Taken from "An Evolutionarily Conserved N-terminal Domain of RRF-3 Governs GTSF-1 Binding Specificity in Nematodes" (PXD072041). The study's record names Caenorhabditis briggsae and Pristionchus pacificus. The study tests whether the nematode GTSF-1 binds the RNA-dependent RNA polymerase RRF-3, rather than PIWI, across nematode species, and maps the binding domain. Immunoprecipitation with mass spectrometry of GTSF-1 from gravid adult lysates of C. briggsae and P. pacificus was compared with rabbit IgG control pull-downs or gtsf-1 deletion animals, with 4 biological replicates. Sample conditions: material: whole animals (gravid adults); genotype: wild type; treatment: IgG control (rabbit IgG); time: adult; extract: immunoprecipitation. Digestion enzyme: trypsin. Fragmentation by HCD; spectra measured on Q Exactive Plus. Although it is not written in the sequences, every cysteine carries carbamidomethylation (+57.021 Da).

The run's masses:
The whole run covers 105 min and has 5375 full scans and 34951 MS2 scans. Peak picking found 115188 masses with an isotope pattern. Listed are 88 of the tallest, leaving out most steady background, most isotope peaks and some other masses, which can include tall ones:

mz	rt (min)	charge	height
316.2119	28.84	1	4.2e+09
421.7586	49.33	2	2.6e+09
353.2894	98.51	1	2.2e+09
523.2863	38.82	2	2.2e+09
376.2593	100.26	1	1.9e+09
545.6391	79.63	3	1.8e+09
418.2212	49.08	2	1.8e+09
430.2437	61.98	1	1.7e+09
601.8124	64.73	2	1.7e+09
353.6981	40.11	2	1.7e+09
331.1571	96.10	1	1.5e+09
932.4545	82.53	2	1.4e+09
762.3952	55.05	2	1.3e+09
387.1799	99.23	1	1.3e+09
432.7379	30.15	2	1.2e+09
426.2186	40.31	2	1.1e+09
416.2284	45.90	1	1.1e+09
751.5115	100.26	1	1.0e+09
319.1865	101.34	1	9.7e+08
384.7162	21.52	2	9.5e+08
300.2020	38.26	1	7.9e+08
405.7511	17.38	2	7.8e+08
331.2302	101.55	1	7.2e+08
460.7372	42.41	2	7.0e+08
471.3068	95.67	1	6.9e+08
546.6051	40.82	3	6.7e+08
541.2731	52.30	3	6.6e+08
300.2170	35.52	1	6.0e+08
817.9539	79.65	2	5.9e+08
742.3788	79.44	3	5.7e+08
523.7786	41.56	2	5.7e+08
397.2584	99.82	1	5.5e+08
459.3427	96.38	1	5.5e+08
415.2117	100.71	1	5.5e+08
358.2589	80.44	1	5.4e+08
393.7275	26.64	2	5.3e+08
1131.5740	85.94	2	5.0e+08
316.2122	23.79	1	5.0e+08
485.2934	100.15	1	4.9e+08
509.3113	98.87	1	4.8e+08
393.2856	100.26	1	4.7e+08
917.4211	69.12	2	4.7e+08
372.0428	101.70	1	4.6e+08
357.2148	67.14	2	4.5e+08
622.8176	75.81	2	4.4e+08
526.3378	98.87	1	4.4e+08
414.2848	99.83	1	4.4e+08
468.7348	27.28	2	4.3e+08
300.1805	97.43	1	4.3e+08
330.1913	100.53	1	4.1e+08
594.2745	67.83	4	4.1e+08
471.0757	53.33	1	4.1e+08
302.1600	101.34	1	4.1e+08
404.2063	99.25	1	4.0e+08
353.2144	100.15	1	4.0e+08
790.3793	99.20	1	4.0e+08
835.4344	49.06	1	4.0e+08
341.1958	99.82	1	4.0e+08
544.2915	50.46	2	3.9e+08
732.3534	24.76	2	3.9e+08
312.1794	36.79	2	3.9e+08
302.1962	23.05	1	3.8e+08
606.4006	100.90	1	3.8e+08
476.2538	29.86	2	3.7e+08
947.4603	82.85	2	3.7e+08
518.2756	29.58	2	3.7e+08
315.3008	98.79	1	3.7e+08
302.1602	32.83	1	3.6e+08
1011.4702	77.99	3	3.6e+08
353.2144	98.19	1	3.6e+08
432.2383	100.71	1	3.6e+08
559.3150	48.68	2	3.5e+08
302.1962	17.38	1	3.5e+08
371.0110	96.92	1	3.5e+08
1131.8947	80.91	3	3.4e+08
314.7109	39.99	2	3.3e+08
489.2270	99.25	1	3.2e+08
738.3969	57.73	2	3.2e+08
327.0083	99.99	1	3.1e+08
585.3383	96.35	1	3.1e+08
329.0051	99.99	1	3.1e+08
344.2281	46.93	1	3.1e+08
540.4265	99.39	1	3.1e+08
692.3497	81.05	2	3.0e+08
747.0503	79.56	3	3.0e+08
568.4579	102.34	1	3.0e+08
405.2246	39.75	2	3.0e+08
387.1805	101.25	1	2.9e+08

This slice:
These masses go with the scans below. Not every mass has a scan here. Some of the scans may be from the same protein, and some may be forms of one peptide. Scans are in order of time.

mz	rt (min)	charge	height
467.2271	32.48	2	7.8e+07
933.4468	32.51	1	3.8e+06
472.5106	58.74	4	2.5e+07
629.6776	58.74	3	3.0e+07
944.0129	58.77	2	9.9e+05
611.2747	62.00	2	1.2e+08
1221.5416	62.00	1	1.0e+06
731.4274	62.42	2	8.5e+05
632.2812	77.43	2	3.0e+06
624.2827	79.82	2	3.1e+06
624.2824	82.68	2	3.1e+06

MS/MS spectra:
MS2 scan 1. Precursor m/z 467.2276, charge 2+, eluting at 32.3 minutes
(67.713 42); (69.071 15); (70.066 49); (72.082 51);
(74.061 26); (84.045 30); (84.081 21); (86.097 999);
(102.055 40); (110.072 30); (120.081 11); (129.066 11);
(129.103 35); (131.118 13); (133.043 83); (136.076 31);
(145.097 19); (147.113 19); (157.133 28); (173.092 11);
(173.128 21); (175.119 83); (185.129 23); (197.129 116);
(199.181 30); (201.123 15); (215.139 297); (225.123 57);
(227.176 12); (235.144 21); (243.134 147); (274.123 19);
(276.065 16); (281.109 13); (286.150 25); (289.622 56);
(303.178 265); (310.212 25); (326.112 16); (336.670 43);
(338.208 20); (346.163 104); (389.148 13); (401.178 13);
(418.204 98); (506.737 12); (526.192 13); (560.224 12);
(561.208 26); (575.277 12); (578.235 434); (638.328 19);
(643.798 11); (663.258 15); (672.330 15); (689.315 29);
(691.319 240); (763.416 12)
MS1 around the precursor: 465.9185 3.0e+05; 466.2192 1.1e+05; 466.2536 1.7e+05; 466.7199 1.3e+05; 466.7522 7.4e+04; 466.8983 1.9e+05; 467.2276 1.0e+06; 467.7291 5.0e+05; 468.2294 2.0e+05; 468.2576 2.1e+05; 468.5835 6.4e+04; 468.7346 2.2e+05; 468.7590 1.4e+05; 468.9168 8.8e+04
Ranked matches:
1) ELICDQR (0.85)
From: Uncharacterized protein (WBGene00113968, A0A2A6BKQ8, Pristionchus pacificus)
Assignments: 84.045: imm. E-H2O | 86.097: imm. L/I | 102.055: a(1) | 133.043: imm. C(cam) | 175.119: y(1) | 199.181: internal-LI-CO | 215.139: a(2) | 225.123: b(2)-H2O | 227.176: internal-LI | 243.134: b(2) | 274.123: internal-IC | 276.065: internal-CD | 281.109: y(4)-NH3++ | 286.150: y(2)-NH3 | 289.622: y(4)++ | 303.178: y(2) | 338.208: b(3)-H2O | 346.163: y(5)++ | 389.148: internal-ICD | 401.178: y(3)-NH3 | 418.204: y(3) | 560.224: y(4)-H2O | 561.208: y(4)-NH3 | 578.235: y(4) | 691.319: y(5)

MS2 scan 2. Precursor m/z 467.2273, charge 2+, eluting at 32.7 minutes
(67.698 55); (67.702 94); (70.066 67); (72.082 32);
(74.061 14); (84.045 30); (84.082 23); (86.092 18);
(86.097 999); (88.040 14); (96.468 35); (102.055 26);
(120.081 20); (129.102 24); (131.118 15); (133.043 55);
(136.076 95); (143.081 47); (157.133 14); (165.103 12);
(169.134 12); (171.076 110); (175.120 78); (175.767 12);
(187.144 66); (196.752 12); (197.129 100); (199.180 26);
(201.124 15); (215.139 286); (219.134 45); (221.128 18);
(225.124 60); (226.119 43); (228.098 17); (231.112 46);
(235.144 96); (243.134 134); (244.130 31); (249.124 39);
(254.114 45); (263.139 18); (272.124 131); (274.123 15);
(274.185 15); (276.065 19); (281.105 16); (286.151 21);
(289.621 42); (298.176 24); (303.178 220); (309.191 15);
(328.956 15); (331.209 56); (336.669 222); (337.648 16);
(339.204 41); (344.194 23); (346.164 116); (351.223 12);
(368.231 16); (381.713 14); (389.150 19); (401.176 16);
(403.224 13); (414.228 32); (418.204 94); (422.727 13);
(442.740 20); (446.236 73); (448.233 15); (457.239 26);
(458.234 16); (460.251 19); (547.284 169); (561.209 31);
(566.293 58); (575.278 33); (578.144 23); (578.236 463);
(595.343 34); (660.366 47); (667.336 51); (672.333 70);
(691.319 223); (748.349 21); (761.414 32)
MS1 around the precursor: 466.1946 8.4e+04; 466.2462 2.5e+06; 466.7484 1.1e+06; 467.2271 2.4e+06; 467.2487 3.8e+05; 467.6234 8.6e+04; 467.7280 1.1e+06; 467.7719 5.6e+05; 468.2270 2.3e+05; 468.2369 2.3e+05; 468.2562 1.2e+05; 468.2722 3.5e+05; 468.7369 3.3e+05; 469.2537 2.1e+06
The same precursor as scan 1 and at about the same time. The peaks in common include that scan's b(2), y(1), y(2), y(3), y(4), y(4)++, y(5) and y(5)++.
Ranked matches:
1) ELICDQR (0.70)
From: Uncharacterized protein (WBGene00113968, A0A2A6BKQ8, Pristionchus pacificus), if the peptide is right
Assignments: 84.045: imm. E-H2O | 86.097: imm. L/I | 88.040: imm. D | 102.055: a(1) | 133.043: imm. C(cam) | 175.120: y(1) | 215.139: a(2) | 225.124: b(2)-H2O | 243.134: b(2) | 274.123: internal-IC | 276.065: internal-CD | 281.105: y(4)-NH3++ | 286.151: y(2)-NH3 | 289.621: y(4)++ | 303.178: y(2) | 337.648: y(5)-NH3++ | 346.164: y(5)++ | 389.150: internal-ICD | 401.176: y(3)-NH3 | 418.204: y(3) | 561.209: y(4)-NH3 | 578.236: y(4) | 691.319: y(5)

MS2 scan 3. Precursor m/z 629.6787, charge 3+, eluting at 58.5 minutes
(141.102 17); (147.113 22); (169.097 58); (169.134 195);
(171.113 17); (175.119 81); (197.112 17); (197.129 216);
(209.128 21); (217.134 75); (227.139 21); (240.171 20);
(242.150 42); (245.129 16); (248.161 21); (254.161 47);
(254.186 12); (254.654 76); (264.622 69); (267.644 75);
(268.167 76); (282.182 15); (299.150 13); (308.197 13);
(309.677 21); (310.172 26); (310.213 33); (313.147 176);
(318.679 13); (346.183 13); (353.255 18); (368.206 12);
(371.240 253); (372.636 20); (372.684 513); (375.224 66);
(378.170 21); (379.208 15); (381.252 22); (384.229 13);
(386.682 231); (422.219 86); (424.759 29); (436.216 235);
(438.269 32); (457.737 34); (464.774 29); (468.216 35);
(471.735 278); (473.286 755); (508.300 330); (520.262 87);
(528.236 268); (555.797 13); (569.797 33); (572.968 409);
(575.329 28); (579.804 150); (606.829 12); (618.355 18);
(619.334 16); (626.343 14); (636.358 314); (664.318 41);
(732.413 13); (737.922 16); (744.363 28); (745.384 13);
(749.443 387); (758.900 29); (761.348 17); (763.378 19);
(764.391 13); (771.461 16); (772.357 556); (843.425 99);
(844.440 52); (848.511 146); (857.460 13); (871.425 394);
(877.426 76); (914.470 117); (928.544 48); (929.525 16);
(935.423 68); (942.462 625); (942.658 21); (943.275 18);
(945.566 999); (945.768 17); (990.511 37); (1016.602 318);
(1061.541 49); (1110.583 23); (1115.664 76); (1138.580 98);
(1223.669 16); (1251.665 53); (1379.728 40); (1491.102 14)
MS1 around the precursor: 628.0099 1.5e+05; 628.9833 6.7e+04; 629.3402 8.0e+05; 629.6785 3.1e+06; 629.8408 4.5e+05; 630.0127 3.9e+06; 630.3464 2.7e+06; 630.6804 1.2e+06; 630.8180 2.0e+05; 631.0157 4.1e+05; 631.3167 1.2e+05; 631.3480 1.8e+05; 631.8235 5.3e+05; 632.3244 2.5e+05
Ranked matches:
1) RPNCPFVAPVIQHPVR (0.98)
From: Uncharacterized protein (WBGene00113968, A0A2A6BKQ8, Pristionchus pacificus)
Assignments: 141.102: internal-AP-CO | 169.097: internal-AP | 169.134: internal-PV-CO | 171.113: internal-VA | 175.119: y(1) | 197.129: internal-PV | 217.134: internal-PF-CO | 242.150: internal-IQ | 245.129: internal-PF | 254.161: b(2) | 254.654: y(4)++ | 264.622: b(4)++ | 268.167: internal-VAP | 310.172: y(5)-NH3++ | 310.213: internal-PVI | 313.147: b(5)++ | 318.679: y(5)++ | 368.206: b(3) | 371.240: y(3) | 375.224: y(6)++ | 378.170: b(6)-NH3++ | 379.208: internal-IQH | 381.252: internal-APVI | 386.682: b(6)++ | 424.759: y(7)++ | 436.216: b(7)++ | 438.269: internal-PVIQ | 464.774: y(8)-NH3++ | 471.735: b(8)++ | 473.286: y(8)++ | 508.300: y(4) | 520.262: b(9)++ | 528.236: b(4) | 569.797: b(10)++ | 575.329: internal-PVIQH | 619.334: y(5)-NH3 | 626.343: b(11)++ | 636.358: y(5) | 732.413: y(6)-NH3 | 744.363: a(6) | 749.443: y(6) | 758.900: b(13)++ | 772.357: b(6) | 843.425: a(7) | 848.511: y(7) | 871.425: b(7) | 914.470: a(8) | 928.544: y(8)-NH3 | 942.462: b(8) | 945.566: y(8) | 1016.602: y(9) | 1110.583: a(10) | 1115.664: y(10) | 1138.580: b(10) | 1223.669: a(11) | 1251.665: b(11) | 1379.728: b(12)

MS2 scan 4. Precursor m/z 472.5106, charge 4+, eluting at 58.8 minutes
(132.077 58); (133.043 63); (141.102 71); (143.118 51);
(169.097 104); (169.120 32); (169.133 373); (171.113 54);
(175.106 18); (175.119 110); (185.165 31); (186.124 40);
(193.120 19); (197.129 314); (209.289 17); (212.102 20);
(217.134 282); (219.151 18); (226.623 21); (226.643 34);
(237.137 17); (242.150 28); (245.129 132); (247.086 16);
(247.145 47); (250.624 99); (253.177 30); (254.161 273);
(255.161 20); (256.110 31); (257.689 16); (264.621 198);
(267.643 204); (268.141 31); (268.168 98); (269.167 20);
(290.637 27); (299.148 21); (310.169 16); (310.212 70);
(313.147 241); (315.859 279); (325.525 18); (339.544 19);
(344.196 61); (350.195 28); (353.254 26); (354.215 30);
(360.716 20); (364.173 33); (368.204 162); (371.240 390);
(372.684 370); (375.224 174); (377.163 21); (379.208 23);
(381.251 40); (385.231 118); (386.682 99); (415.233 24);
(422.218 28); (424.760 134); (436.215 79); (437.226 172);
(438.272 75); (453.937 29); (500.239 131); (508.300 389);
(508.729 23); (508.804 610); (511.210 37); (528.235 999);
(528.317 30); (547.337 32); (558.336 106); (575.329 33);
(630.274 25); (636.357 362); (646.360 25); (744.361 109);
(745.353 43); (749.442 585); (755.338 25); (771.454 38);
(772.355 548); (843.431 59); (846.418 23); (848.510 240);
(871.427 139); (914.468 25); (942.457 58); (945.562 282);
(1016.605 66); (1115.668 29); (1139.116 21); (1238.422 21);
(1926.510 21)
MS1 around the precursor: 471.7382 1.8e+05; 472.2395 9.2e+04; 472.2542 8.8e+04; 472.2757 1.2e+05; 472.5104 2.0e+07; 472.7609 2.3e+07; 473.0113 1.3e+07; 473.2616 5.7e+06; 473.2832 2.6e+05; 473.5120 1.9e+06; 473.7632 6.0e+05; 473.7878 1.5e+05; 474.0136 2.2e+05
The same neutral mass as scan 3, in a different charge state and at about the same time. Shared peaks include scan 3's y(5), y(6), y(6)++, y(7), y(7)++, y(8), y(9) and y(10).
Ranked matches:
1) RPNCPFVAPVIQHPVR (0.99)
From: Uncharacterized protein (WBGene00113968, A0A2A6BKQ8, Pristionchus pacificus)
Assignments: 133.043: imm. C(cam) | 141.102: internal-AP-CO | 143.118: internal-VA-CO | 169.097: internal-AP | 169.133: internal-PV-CO | 171.113: internal-VA | 175.119: y(1) | 186.124: y(3)++ | 197.129: internal-PV | 212.102: internal-PN | 217.134: internal-PF-CO | 219.151: internal-FV-CO | 237.137: b(2)-NH3 | 242.150: internal-IQ | 245.129: internal-PF | 247.145: internal-FV | 254.161: b(2) | 256.110: b(4)-NH3++ | 264.621: b(4)++ | 268.168: internal-VAP | 310.169: y(5)-NH3++ | 310.212: internal-PVI | 313.147: b(5)++ | 315.859: y(8)+++ | 344.196: internal-PFV | 350.195: b(3)-H2O | 354.215: y(3)-NH3 | 368.204: b(3) | 371.240: y(3) | 375.224: y(6)++ | 379.208: internal-IQH | 381.251: internal-APVI | 386.682: b(6)++ | 415.233: internal-PFVA | 424.760: y(7)++ | 436.215: b(7)++ | 438.272: internal-PVIQ | 453.937: y(12)+++ | 500.239: a(4) | 508.300: y(4) | 508.804: y(9)++ | 511.210: b(4)-NH3 | 528.235: b(4) | 558.336: y(10)++ | 575.329: internal-PVIQH | 636.357: y(5) | 744.361: a(6) | 749.442: y(6) | 772.355: b(6) | 843.431: a(7) | 848.510: y(7) | 871.427: b(7) | 914.468: a(8) | 942.457: b(8) | 945.562: y(8) | 1016.605: y(9) | 1115.668: y(10)

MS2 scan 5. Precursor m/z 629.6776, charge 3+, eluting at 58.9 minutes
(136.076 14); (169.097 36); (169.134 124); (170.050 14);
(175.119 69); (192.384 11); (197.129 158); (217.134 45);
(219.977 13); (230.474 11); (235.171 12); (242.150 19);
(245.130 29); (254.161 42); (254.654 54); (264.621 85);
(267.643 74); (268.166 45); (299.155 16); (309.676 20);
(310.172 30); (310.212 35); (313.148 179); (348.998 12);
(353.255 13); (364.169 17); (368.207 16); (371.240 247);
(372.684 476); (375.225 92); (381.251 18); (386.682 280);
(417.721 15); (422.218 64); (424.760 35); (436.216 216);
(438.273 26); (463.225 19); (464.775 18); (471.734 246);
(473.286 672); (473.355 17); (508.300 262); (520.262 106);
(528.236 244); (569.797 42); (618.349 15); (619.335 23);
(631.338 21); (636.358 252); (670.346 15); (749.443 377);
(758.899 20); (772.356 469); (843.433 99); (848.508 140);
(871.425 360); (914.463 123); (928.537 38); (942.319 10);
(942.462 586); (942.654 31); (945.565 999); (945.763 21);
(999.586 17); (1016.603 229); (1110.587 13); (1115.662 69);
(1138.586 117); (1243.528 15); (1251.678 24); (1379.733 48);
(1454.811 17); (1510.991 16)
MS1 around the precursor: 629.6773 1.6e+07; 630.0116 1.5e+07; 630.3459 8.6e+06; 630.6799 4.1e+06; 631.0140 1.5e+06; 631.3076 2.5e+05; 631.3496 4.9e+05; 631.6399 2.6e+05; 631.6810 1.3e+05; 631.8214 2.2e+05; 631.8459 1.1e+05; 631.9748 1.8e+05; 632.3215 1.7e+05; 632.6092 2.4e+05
Same neutral mass as scan 4, in a different charge state and at about the same time. The peaks in common include that scan's y(5), y(6), y(6)++, y(7), y(7)++, y(8), y(9) and y(10).
Ranked matches:
1) RPNCPFVAPVIQHPVR (0.99)
From: Uncharacterized protein (WBGene00113968, A0A2A6BKQ8, Pristionchus pacificus)
Assignments: 169.097: internal-AP | 169.134: internal-PV-CO | 175.119: y(1) | 197.129: internal-PV | 217.134: internal-PF-CO | 242.150: internal-IQ | 245.130: internal-PF | 254.161: b(2) | 254.654: y(4)++ | 264.621: b(4)++ | 268.166: internal-VAP | 310.172: y(5)-NH3++ | 310.212: internal-PVI | 313.148: b(5)++ | 368.207: b(3) | 371.240: y(3) | 375.225: y(6)++ | 381.251: internal-APVI | 386.682: b(6)++ | 424.760: y(7)++ | 436.216: b(7)++ | 438.273: internal-PVIQ | 463.225: b(8)-NH3++ | 464.775: y(8)-NH3++ | 471.734: b(8)++ | 473.286: y(8)++ | 508.300: y(4) | 520.262: b(9)++ | 528.236: b(4) | 569.797: b(10)++ | 619.335: y(5)-NH3 | 636.358: y(5) | 749.443: y(6) | 758.899: b(13)++ | 772.356: b(6) | 843.433: a(7) | 848.508: y(7) | 871.425: b(7) | 914.463: a(8) | 928.537: y(8)-NH3 | 942.462: b(8) | 945.565: y(8) | 1016.603: y(9) | 1110.587: a(10) | 1115.662: y(10) | 1138.586: b(10) | 1251.678: b(11) | 1379.733: b(12)

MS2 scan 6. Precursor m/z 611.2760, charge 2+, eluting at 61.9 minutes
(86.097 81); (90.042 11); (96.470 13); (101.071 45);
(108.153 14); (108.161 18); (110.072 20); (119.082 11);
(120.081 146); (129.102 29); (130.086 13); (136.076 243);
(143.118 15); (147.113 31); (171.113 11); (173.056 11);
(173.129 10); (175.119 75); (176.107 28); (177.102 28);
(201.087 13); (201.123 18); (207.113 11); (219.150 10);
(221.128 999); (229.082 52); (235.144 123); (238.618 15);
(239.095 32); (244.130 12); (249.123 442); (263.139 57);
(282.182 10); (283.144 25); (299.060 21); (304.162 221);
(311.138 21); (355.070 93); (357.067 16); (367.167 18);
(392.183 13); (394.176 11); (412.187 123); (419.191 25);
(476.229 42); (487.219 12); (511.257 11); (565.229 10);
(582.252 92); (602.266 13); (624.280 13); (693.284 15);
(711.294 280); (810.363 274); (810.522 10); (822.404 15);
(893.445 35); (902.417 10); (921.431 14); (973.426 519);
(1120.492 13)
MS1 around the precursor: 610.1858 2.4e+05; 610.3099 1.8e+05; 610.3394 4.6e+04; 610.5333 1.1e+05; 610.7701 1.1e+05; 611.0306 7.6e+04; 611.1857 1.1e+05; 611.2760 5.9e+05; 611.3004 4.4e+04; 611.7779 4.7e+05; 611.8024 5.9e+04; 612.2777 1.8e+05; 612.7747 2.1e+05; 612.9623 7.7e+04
Ranked matches:
1) TFYVEYDER (0.99)
From: Uncharacterized protein (WBGene00113968, A0A2A6BKQ8, Pristionchus pacificus)
Assignments: 120.081: imm. F | 136.076: imm. Y | 175.119: y(1) | 221.128: a(2) | 235.144: internal-YV-CO | 249.123: b(2) | 263.139: internal-YV | 283.144: internal-FY-CO | 304.162: y(2) | 311.138: internal-FY | 392.183: internal-YVE | 394.176: b(3)-H2O | 412.187: b(3) | 419.191: y(3) | 487.219: y(7)++ | 511.257: b(4) | 565.229: y(4)-NH3 | 582.252: y(4) | 602.266: prec-H2O++ | 693.284: y(5)-H2O | 711.294: y(5) | 810.363: y(6) | 973.426: y(7) | 1120.492: y(8)

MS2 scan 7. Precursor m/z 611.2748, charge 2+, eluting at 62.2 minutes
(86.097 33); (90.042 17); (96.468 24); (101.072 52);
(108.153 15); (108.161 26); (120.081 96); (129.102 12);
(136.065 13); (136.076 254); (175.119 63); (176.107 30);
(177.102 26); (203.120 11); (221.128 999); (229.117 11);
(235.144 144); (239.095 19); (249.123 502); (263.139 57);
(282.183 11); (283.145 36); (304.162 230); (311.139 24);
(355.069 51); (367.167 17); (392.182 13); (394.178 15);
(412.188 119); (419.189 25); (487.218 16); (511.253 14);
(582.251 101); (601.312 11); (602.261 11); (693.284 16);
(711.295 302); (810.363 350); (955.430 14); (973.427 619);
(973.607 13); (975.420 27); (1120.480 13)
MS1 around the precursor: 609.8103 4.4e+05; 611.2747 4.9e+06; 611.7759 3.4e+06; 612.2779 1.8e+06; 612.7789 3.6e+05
The same precursor as scan 6 and at about the same time. Recurring here: that scan's y(1), y(2), y(3), y(4), y(5), y(6), y(7) and y(7)++.
Ranked matches:
1) TFYVEYDER (0.99)
From: Uncharacterized protein (WBGene00113968, A0A2A6BKQ8, Pristionchus pacificus)
Assignments: 120.081: imm. F | 136.076: imm. Y | 175.119: y(1) | 221.128: a(2) | 229.117: internal-VE | 235.144: internal-YV-CO | 249.123: b(2) | 263.139: internal-YV | 283.145: internal-FY-CO | 304.162: y(2) | 311.139: internal-FY | 392.182: internal-YVE | 394.178: b(3)-H2O | 412.188: b(3) | 419.189: y(3) | 487.218: y(7)++ | 511.253: b(4) | 582.251: y(4) | 693.284: y(5)-H2O | 711.295: y(5) | 810.363: y(6) | 973.427: y(7)

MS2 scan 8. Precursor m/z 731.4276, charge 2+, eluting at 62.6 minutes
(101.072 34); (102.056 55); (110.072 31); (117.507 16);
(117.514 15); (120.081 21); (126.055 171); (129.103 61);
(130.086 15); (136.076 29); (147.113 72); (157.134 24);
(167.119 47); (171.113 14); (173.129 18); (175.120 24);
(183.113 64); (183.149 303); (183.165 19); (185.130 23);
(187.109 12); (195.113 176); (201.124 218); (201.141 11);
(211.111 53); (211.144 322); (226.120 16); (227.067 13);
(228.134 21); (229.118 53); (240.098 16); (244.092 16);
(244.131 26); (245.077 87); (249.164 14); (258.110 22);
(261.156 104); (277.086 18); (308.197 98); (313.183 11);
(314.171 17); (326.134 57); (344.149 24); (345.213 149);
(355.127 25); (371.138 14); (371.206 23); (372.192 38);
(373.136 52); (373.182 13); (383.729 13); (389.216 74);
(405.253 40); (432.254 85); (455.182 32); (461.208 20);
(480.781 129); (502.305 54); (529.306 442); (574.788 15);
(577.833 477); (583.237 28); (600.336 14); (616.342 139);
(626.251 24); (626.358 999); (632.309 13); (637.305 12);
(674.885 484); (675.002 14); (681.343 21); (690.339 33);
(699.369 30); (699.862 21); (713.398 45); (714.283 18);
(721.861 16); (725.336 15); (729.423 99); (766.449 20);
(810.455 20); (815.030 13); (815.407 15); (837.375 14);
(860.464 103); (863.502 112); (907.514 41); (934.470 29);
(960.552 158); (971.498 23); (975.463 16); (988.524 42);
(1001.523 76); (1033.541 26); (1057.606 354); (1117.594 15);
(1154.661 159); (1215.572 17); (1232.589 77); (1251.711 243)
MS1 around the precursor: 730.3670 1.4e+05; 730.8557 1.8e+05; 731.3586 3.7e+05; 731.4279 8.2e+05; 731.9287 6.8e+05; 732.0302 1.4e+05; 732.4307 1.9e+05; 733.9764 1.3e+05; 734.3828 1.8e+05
Ranked matches:
1) LPPPPPPPPVQPTK (0.99)
From: Uncharacterized protein (WBGene00113968, A0A2A6BKQ8, Pristionchus pacificus)
Assignments: 101.072: imm. Q | 129.103: y(1)-H2O | 130.086: y(1)-NH3 | 147.113: y(1) | 167.119: internal-PP-CO | 183.149: a(2) | 195.113: internal-PP | 211.144: b(2) | 226.120: internal-QP | 228.134: internal-VQ | 308.197: b(3) | 345.213: y(3) | 383.729: y(7)++ | 389.216: internal-PPPP | 405.253: b(4) | 432.254: y(8)++ | 480.781: y(9)++ | 502.305: b(5) | 529.306: y(10)++ | 577.833: y(11)++ | 616.342: internal-PPPPVQ | 626.358: y(12)++ | 674.885: y(13)++ | 766.449: y(7) | 863.502: y(8) | 960.552: y(9) | 1057.606: y(10) | 1154.661: y(11) | 1251.711: y(12)

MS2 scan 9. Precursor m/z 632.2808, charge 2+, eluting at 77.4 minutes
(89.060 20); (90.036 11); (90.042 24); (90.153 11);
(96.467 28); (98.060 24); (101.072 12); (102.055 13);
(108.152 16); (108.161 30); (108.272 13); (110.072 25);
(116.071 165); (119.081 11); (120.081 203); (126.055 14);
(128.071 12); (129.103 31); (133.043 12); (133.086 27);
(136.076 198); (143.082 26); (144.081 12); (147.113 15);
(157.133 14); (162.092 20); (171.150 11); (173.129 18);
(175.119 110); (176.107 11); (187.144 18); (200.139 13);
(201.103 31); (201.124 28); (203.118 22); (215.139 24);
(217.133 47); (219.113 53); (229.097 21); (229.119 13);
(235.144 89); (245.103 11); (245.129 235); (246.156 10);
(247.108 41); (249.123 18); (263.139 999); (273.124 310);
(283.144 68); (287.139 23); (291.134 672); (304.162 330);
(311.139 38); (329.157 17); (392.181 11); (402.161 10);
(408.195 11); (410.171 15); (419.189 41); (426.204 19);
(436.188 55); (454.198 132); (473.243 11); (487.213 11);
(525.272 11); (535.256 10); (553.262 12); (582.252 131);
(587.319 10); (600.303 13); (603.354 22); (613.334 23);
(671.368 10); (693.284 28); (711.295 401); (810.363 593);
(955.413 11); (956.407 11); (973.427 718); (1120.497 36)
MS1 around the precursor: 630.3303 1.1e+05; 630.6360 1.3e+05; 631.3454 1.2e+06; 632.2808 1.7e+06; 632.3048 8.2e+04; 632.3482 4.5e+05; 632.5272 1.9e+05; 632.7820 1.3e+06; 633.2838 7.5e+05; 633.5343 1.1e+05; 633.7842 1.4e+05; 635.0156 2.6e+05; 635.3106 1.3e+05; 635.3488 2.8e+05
Relative to scan 6, the neutral mass is about 42.01 Da heavier. Recurring here: scan 6's y(2), y(3), y(4), y(5), y(6), y(7), y(7)++ and y(8). Moved by the same mass: that scan's b(2) to 291.134, b(3) to 454.198, b(4) to 553.262.
Ranked matches:
1) [+42.0106]-TFYVEYDER (0.60)
From: Uncharacterized protein (WBGene00113968, A0A2A6BKQ8, Pristionchus pacificus), if the peptide is right
Assignments: 102.055: imm. E | 116.071: a(1) | 120.081: imm. F | 136.076: imm. Y | 175.119: y(1) | 201.124: internal-VE-CO | 229.119: internal-VE | 263.139: a(2) | 273.124: b(2)-H2O | 283.144: internal-FY-CO | 287.139: y(2)-NH3 | 291.134: b(2) | 304.162: y(2) | 311.139: internal-FY | 392.181: internal-YVE | 402.161: y(3)-NH3 | 419.189: y(3) | 426.204: a(3) | 436.188: b(3)-H2O | 454.198: b(3) | 487.213: y(7)++ | 525.272: a(4) | 535.256: b(4)-H2O | 553.262: b(4) | 582.252: y(4) | 693.284: y(5)-H2O | 711.295: y(5) | 810.363: y(6) | 955.413: y(7)-H2O | 956.407: y(7)-NH3 | 973.427: y(7) | 1120.497: y(8)

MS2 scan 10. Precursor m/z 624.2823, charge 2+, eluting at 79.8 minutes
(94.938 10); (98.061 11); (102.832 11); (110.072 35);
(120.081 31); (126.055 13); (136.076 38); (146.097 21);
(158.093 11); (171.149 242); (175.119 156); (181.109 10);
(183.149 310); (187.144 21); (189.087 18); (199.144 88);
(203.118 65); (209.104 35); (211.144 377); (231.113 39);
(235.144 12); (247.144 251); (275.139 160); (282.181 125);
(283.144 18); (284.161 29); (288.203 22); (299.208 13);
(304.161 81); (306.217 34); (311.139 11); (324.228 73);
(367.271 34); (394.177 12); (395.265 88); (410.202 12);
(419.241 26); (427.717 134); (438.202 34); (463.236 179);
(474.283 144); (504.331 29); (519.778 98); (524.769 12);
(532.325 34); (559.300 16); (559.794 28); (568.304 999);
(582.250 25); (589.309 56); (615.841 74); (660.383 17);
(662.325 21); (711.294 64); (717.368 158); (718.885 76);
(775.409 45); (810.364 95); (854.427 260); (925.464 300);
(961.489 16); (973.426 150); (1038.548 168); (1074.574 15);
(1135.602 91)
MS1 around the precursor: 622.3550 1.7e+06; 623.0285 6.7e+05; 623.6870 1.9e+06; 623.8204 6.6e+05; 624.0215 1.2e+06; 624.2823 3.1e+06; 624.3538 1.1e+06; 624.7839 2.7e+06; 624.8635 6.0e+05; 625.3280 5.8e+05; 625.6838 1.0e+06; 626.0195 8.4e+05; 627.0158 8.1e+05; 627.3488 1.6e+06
Against scan 6, this peptide measures about 26.01 Da heavier. Shared peaks include scan 6's y(1), y(2), y(4), y(5), y(6) and y(7). Shifted by that mass: that scan's b(2) to 275.139, b(3) to 438.202.
Ranked matches:
1) [+26.0157]-TFYVEYDER (0.80)
From: Uncharacterized protein (WBGene00113968, A0A2A6BKQ8, Pristionchus pacificus), if the peptide is right
Assignments: 120.081: imm. F | 136.076: imm. Y | 158.093: y(1)-NH3 | 175.119: y(1) | 247.144: a(2) | 275.139: b(2) | 304.161: y(2) | 438.202: b(3) | 582.250: y(4) | 711.294: y(5) | 810.364: y(6) | 973.426: y(7)

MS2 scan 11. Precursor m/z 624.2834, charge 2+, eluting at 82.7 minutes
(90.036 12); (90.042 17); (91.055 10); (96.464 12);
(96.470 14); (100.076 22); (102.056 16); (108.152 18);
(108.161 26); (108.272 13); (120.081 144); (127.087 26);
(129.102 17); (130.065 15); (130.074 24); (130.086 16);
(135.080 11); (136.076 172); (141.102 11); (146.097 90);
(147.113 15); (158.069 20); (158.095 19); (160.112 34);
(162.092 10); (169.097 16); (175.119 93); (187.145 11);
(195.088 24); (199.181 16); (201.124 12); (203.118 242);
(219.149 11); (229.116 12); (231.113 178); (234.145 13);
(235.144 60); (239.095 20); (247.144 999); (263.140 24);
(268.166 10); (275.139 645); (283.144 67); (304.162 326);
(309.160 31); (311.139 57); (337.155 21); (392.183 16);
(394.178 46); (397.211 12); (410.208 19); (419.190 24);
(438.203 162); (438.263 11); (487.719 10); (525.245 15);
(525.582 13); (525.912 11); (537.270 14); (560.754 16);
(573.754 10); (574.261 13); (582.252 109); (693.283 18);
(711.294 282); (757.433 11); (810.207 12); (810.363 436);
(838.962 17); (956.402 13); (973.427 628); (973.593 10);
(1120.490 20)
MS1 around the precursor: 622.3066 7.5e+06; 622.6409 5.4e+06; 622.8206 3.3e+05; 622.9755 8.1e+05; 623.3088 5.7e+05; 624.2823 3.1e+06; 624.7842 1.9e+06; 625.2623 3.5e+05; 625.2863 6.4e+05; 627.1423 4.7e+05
Against scan 6, the neutral mass is about 26.01 Da heavier. The peaks in common include scan 6's y(1), y(2), y(3), y(4), y(5), y(6), y(7) and y(8). Shifted by that mass: that scan's b(2) to 275.139, b(3) to 438.203, b(4) to 537.270.
Ranked matches:
1) [+26.0157]-TFYVEYDER (0.75)
From: Uncharacterized protein (WBGene00113968, A0A2A6BKQ8, Pristionchus pacificus), if the peptide is right
Assignments: 100.076: a(1) | 102.056: imm. E | 120.081: imm. F | 136.076: imm. Y | 175.119: y(1) | 201.124: internal-VE-CO | 229.116: internal-VE | 235.144: internal-YV-CO | 247.144: a(2) | 263.140: internal-YV | 275.139: b(2) | 283.144: internal-FY-CO | 304.162: y(2) | 311.139: internal-FY | 392.183: internal-YVE | 410.208: a(3) | 419.190: y(3) | 438.203: b(3) | 537.270: b(4) | 560.754: y(8)++ | 582.252: y(4) | 693.283: y(5)-H2O | 711.294: y(5) | 810.363: y(6) | 956.402: y(7)-NH3 | 973.427: y(7) | 1120.490: y(8)

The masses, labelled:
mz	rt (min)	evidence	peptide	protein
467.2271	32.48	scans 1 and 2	ELICDQR	Uncharacterized protein (A0A2A6BKQ8)
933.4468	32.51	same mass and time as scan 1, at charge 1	ELICDQR	Uncharacterized protein (A0A2A6BKQ8)
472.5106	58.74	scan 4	RPNCPFVAPVIQHPVR	Uncharacterized protein (A0A2A6BKQ8)
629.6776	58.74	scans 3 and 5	RPNCPFVAPVIQHPVR	Uncharacterized protein (A0A2A6BKQ8)
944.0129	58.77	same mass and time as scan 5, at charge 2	RPNCPFVAPVIQHPVR	Uncharacterized protein (A0A2A6BKQ8)
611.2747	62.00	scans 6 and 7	TFYVEYDER	Uncharacterized protein (A0A2A6BKQ8)
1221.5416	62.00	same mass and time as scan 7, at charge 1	TFYVEYDER	Uncharacterized protein (A0A2A6BKQ8)
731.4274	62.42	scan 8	LPPPPPPPPVQPTK	Uncharacterized protein (A0A2A6BKQ8)
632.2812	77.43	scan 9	[+42.0106]-TFYVEYDER (uncertain)	Uncharacterized protein (A0A2A6BKQ8), if the peptide is right
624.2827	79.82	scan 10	[+26.0157]-TFYVEYDER (uncertain)	Uncharacterized protein (A0A2A6BKQ8), if the peptide is right
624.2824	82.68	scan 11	[+26.0157]-TFYVEYDER (uncertain)	Uncharacterized protein (A0A2A6BKQ8), if the peptide is right

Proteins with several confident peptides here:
- Scans 1, 3, 4, 5, 6, 7 and 8: 4 peptides of Uncharacterized protein (WBGene00113968, A0A2A6BKQ8, Pristionchus pacificus). These scans cover residues 233-253, 267-275 and 281-296 of its 344 residues. Scans 2, 9, 10 and 11 may belong here too.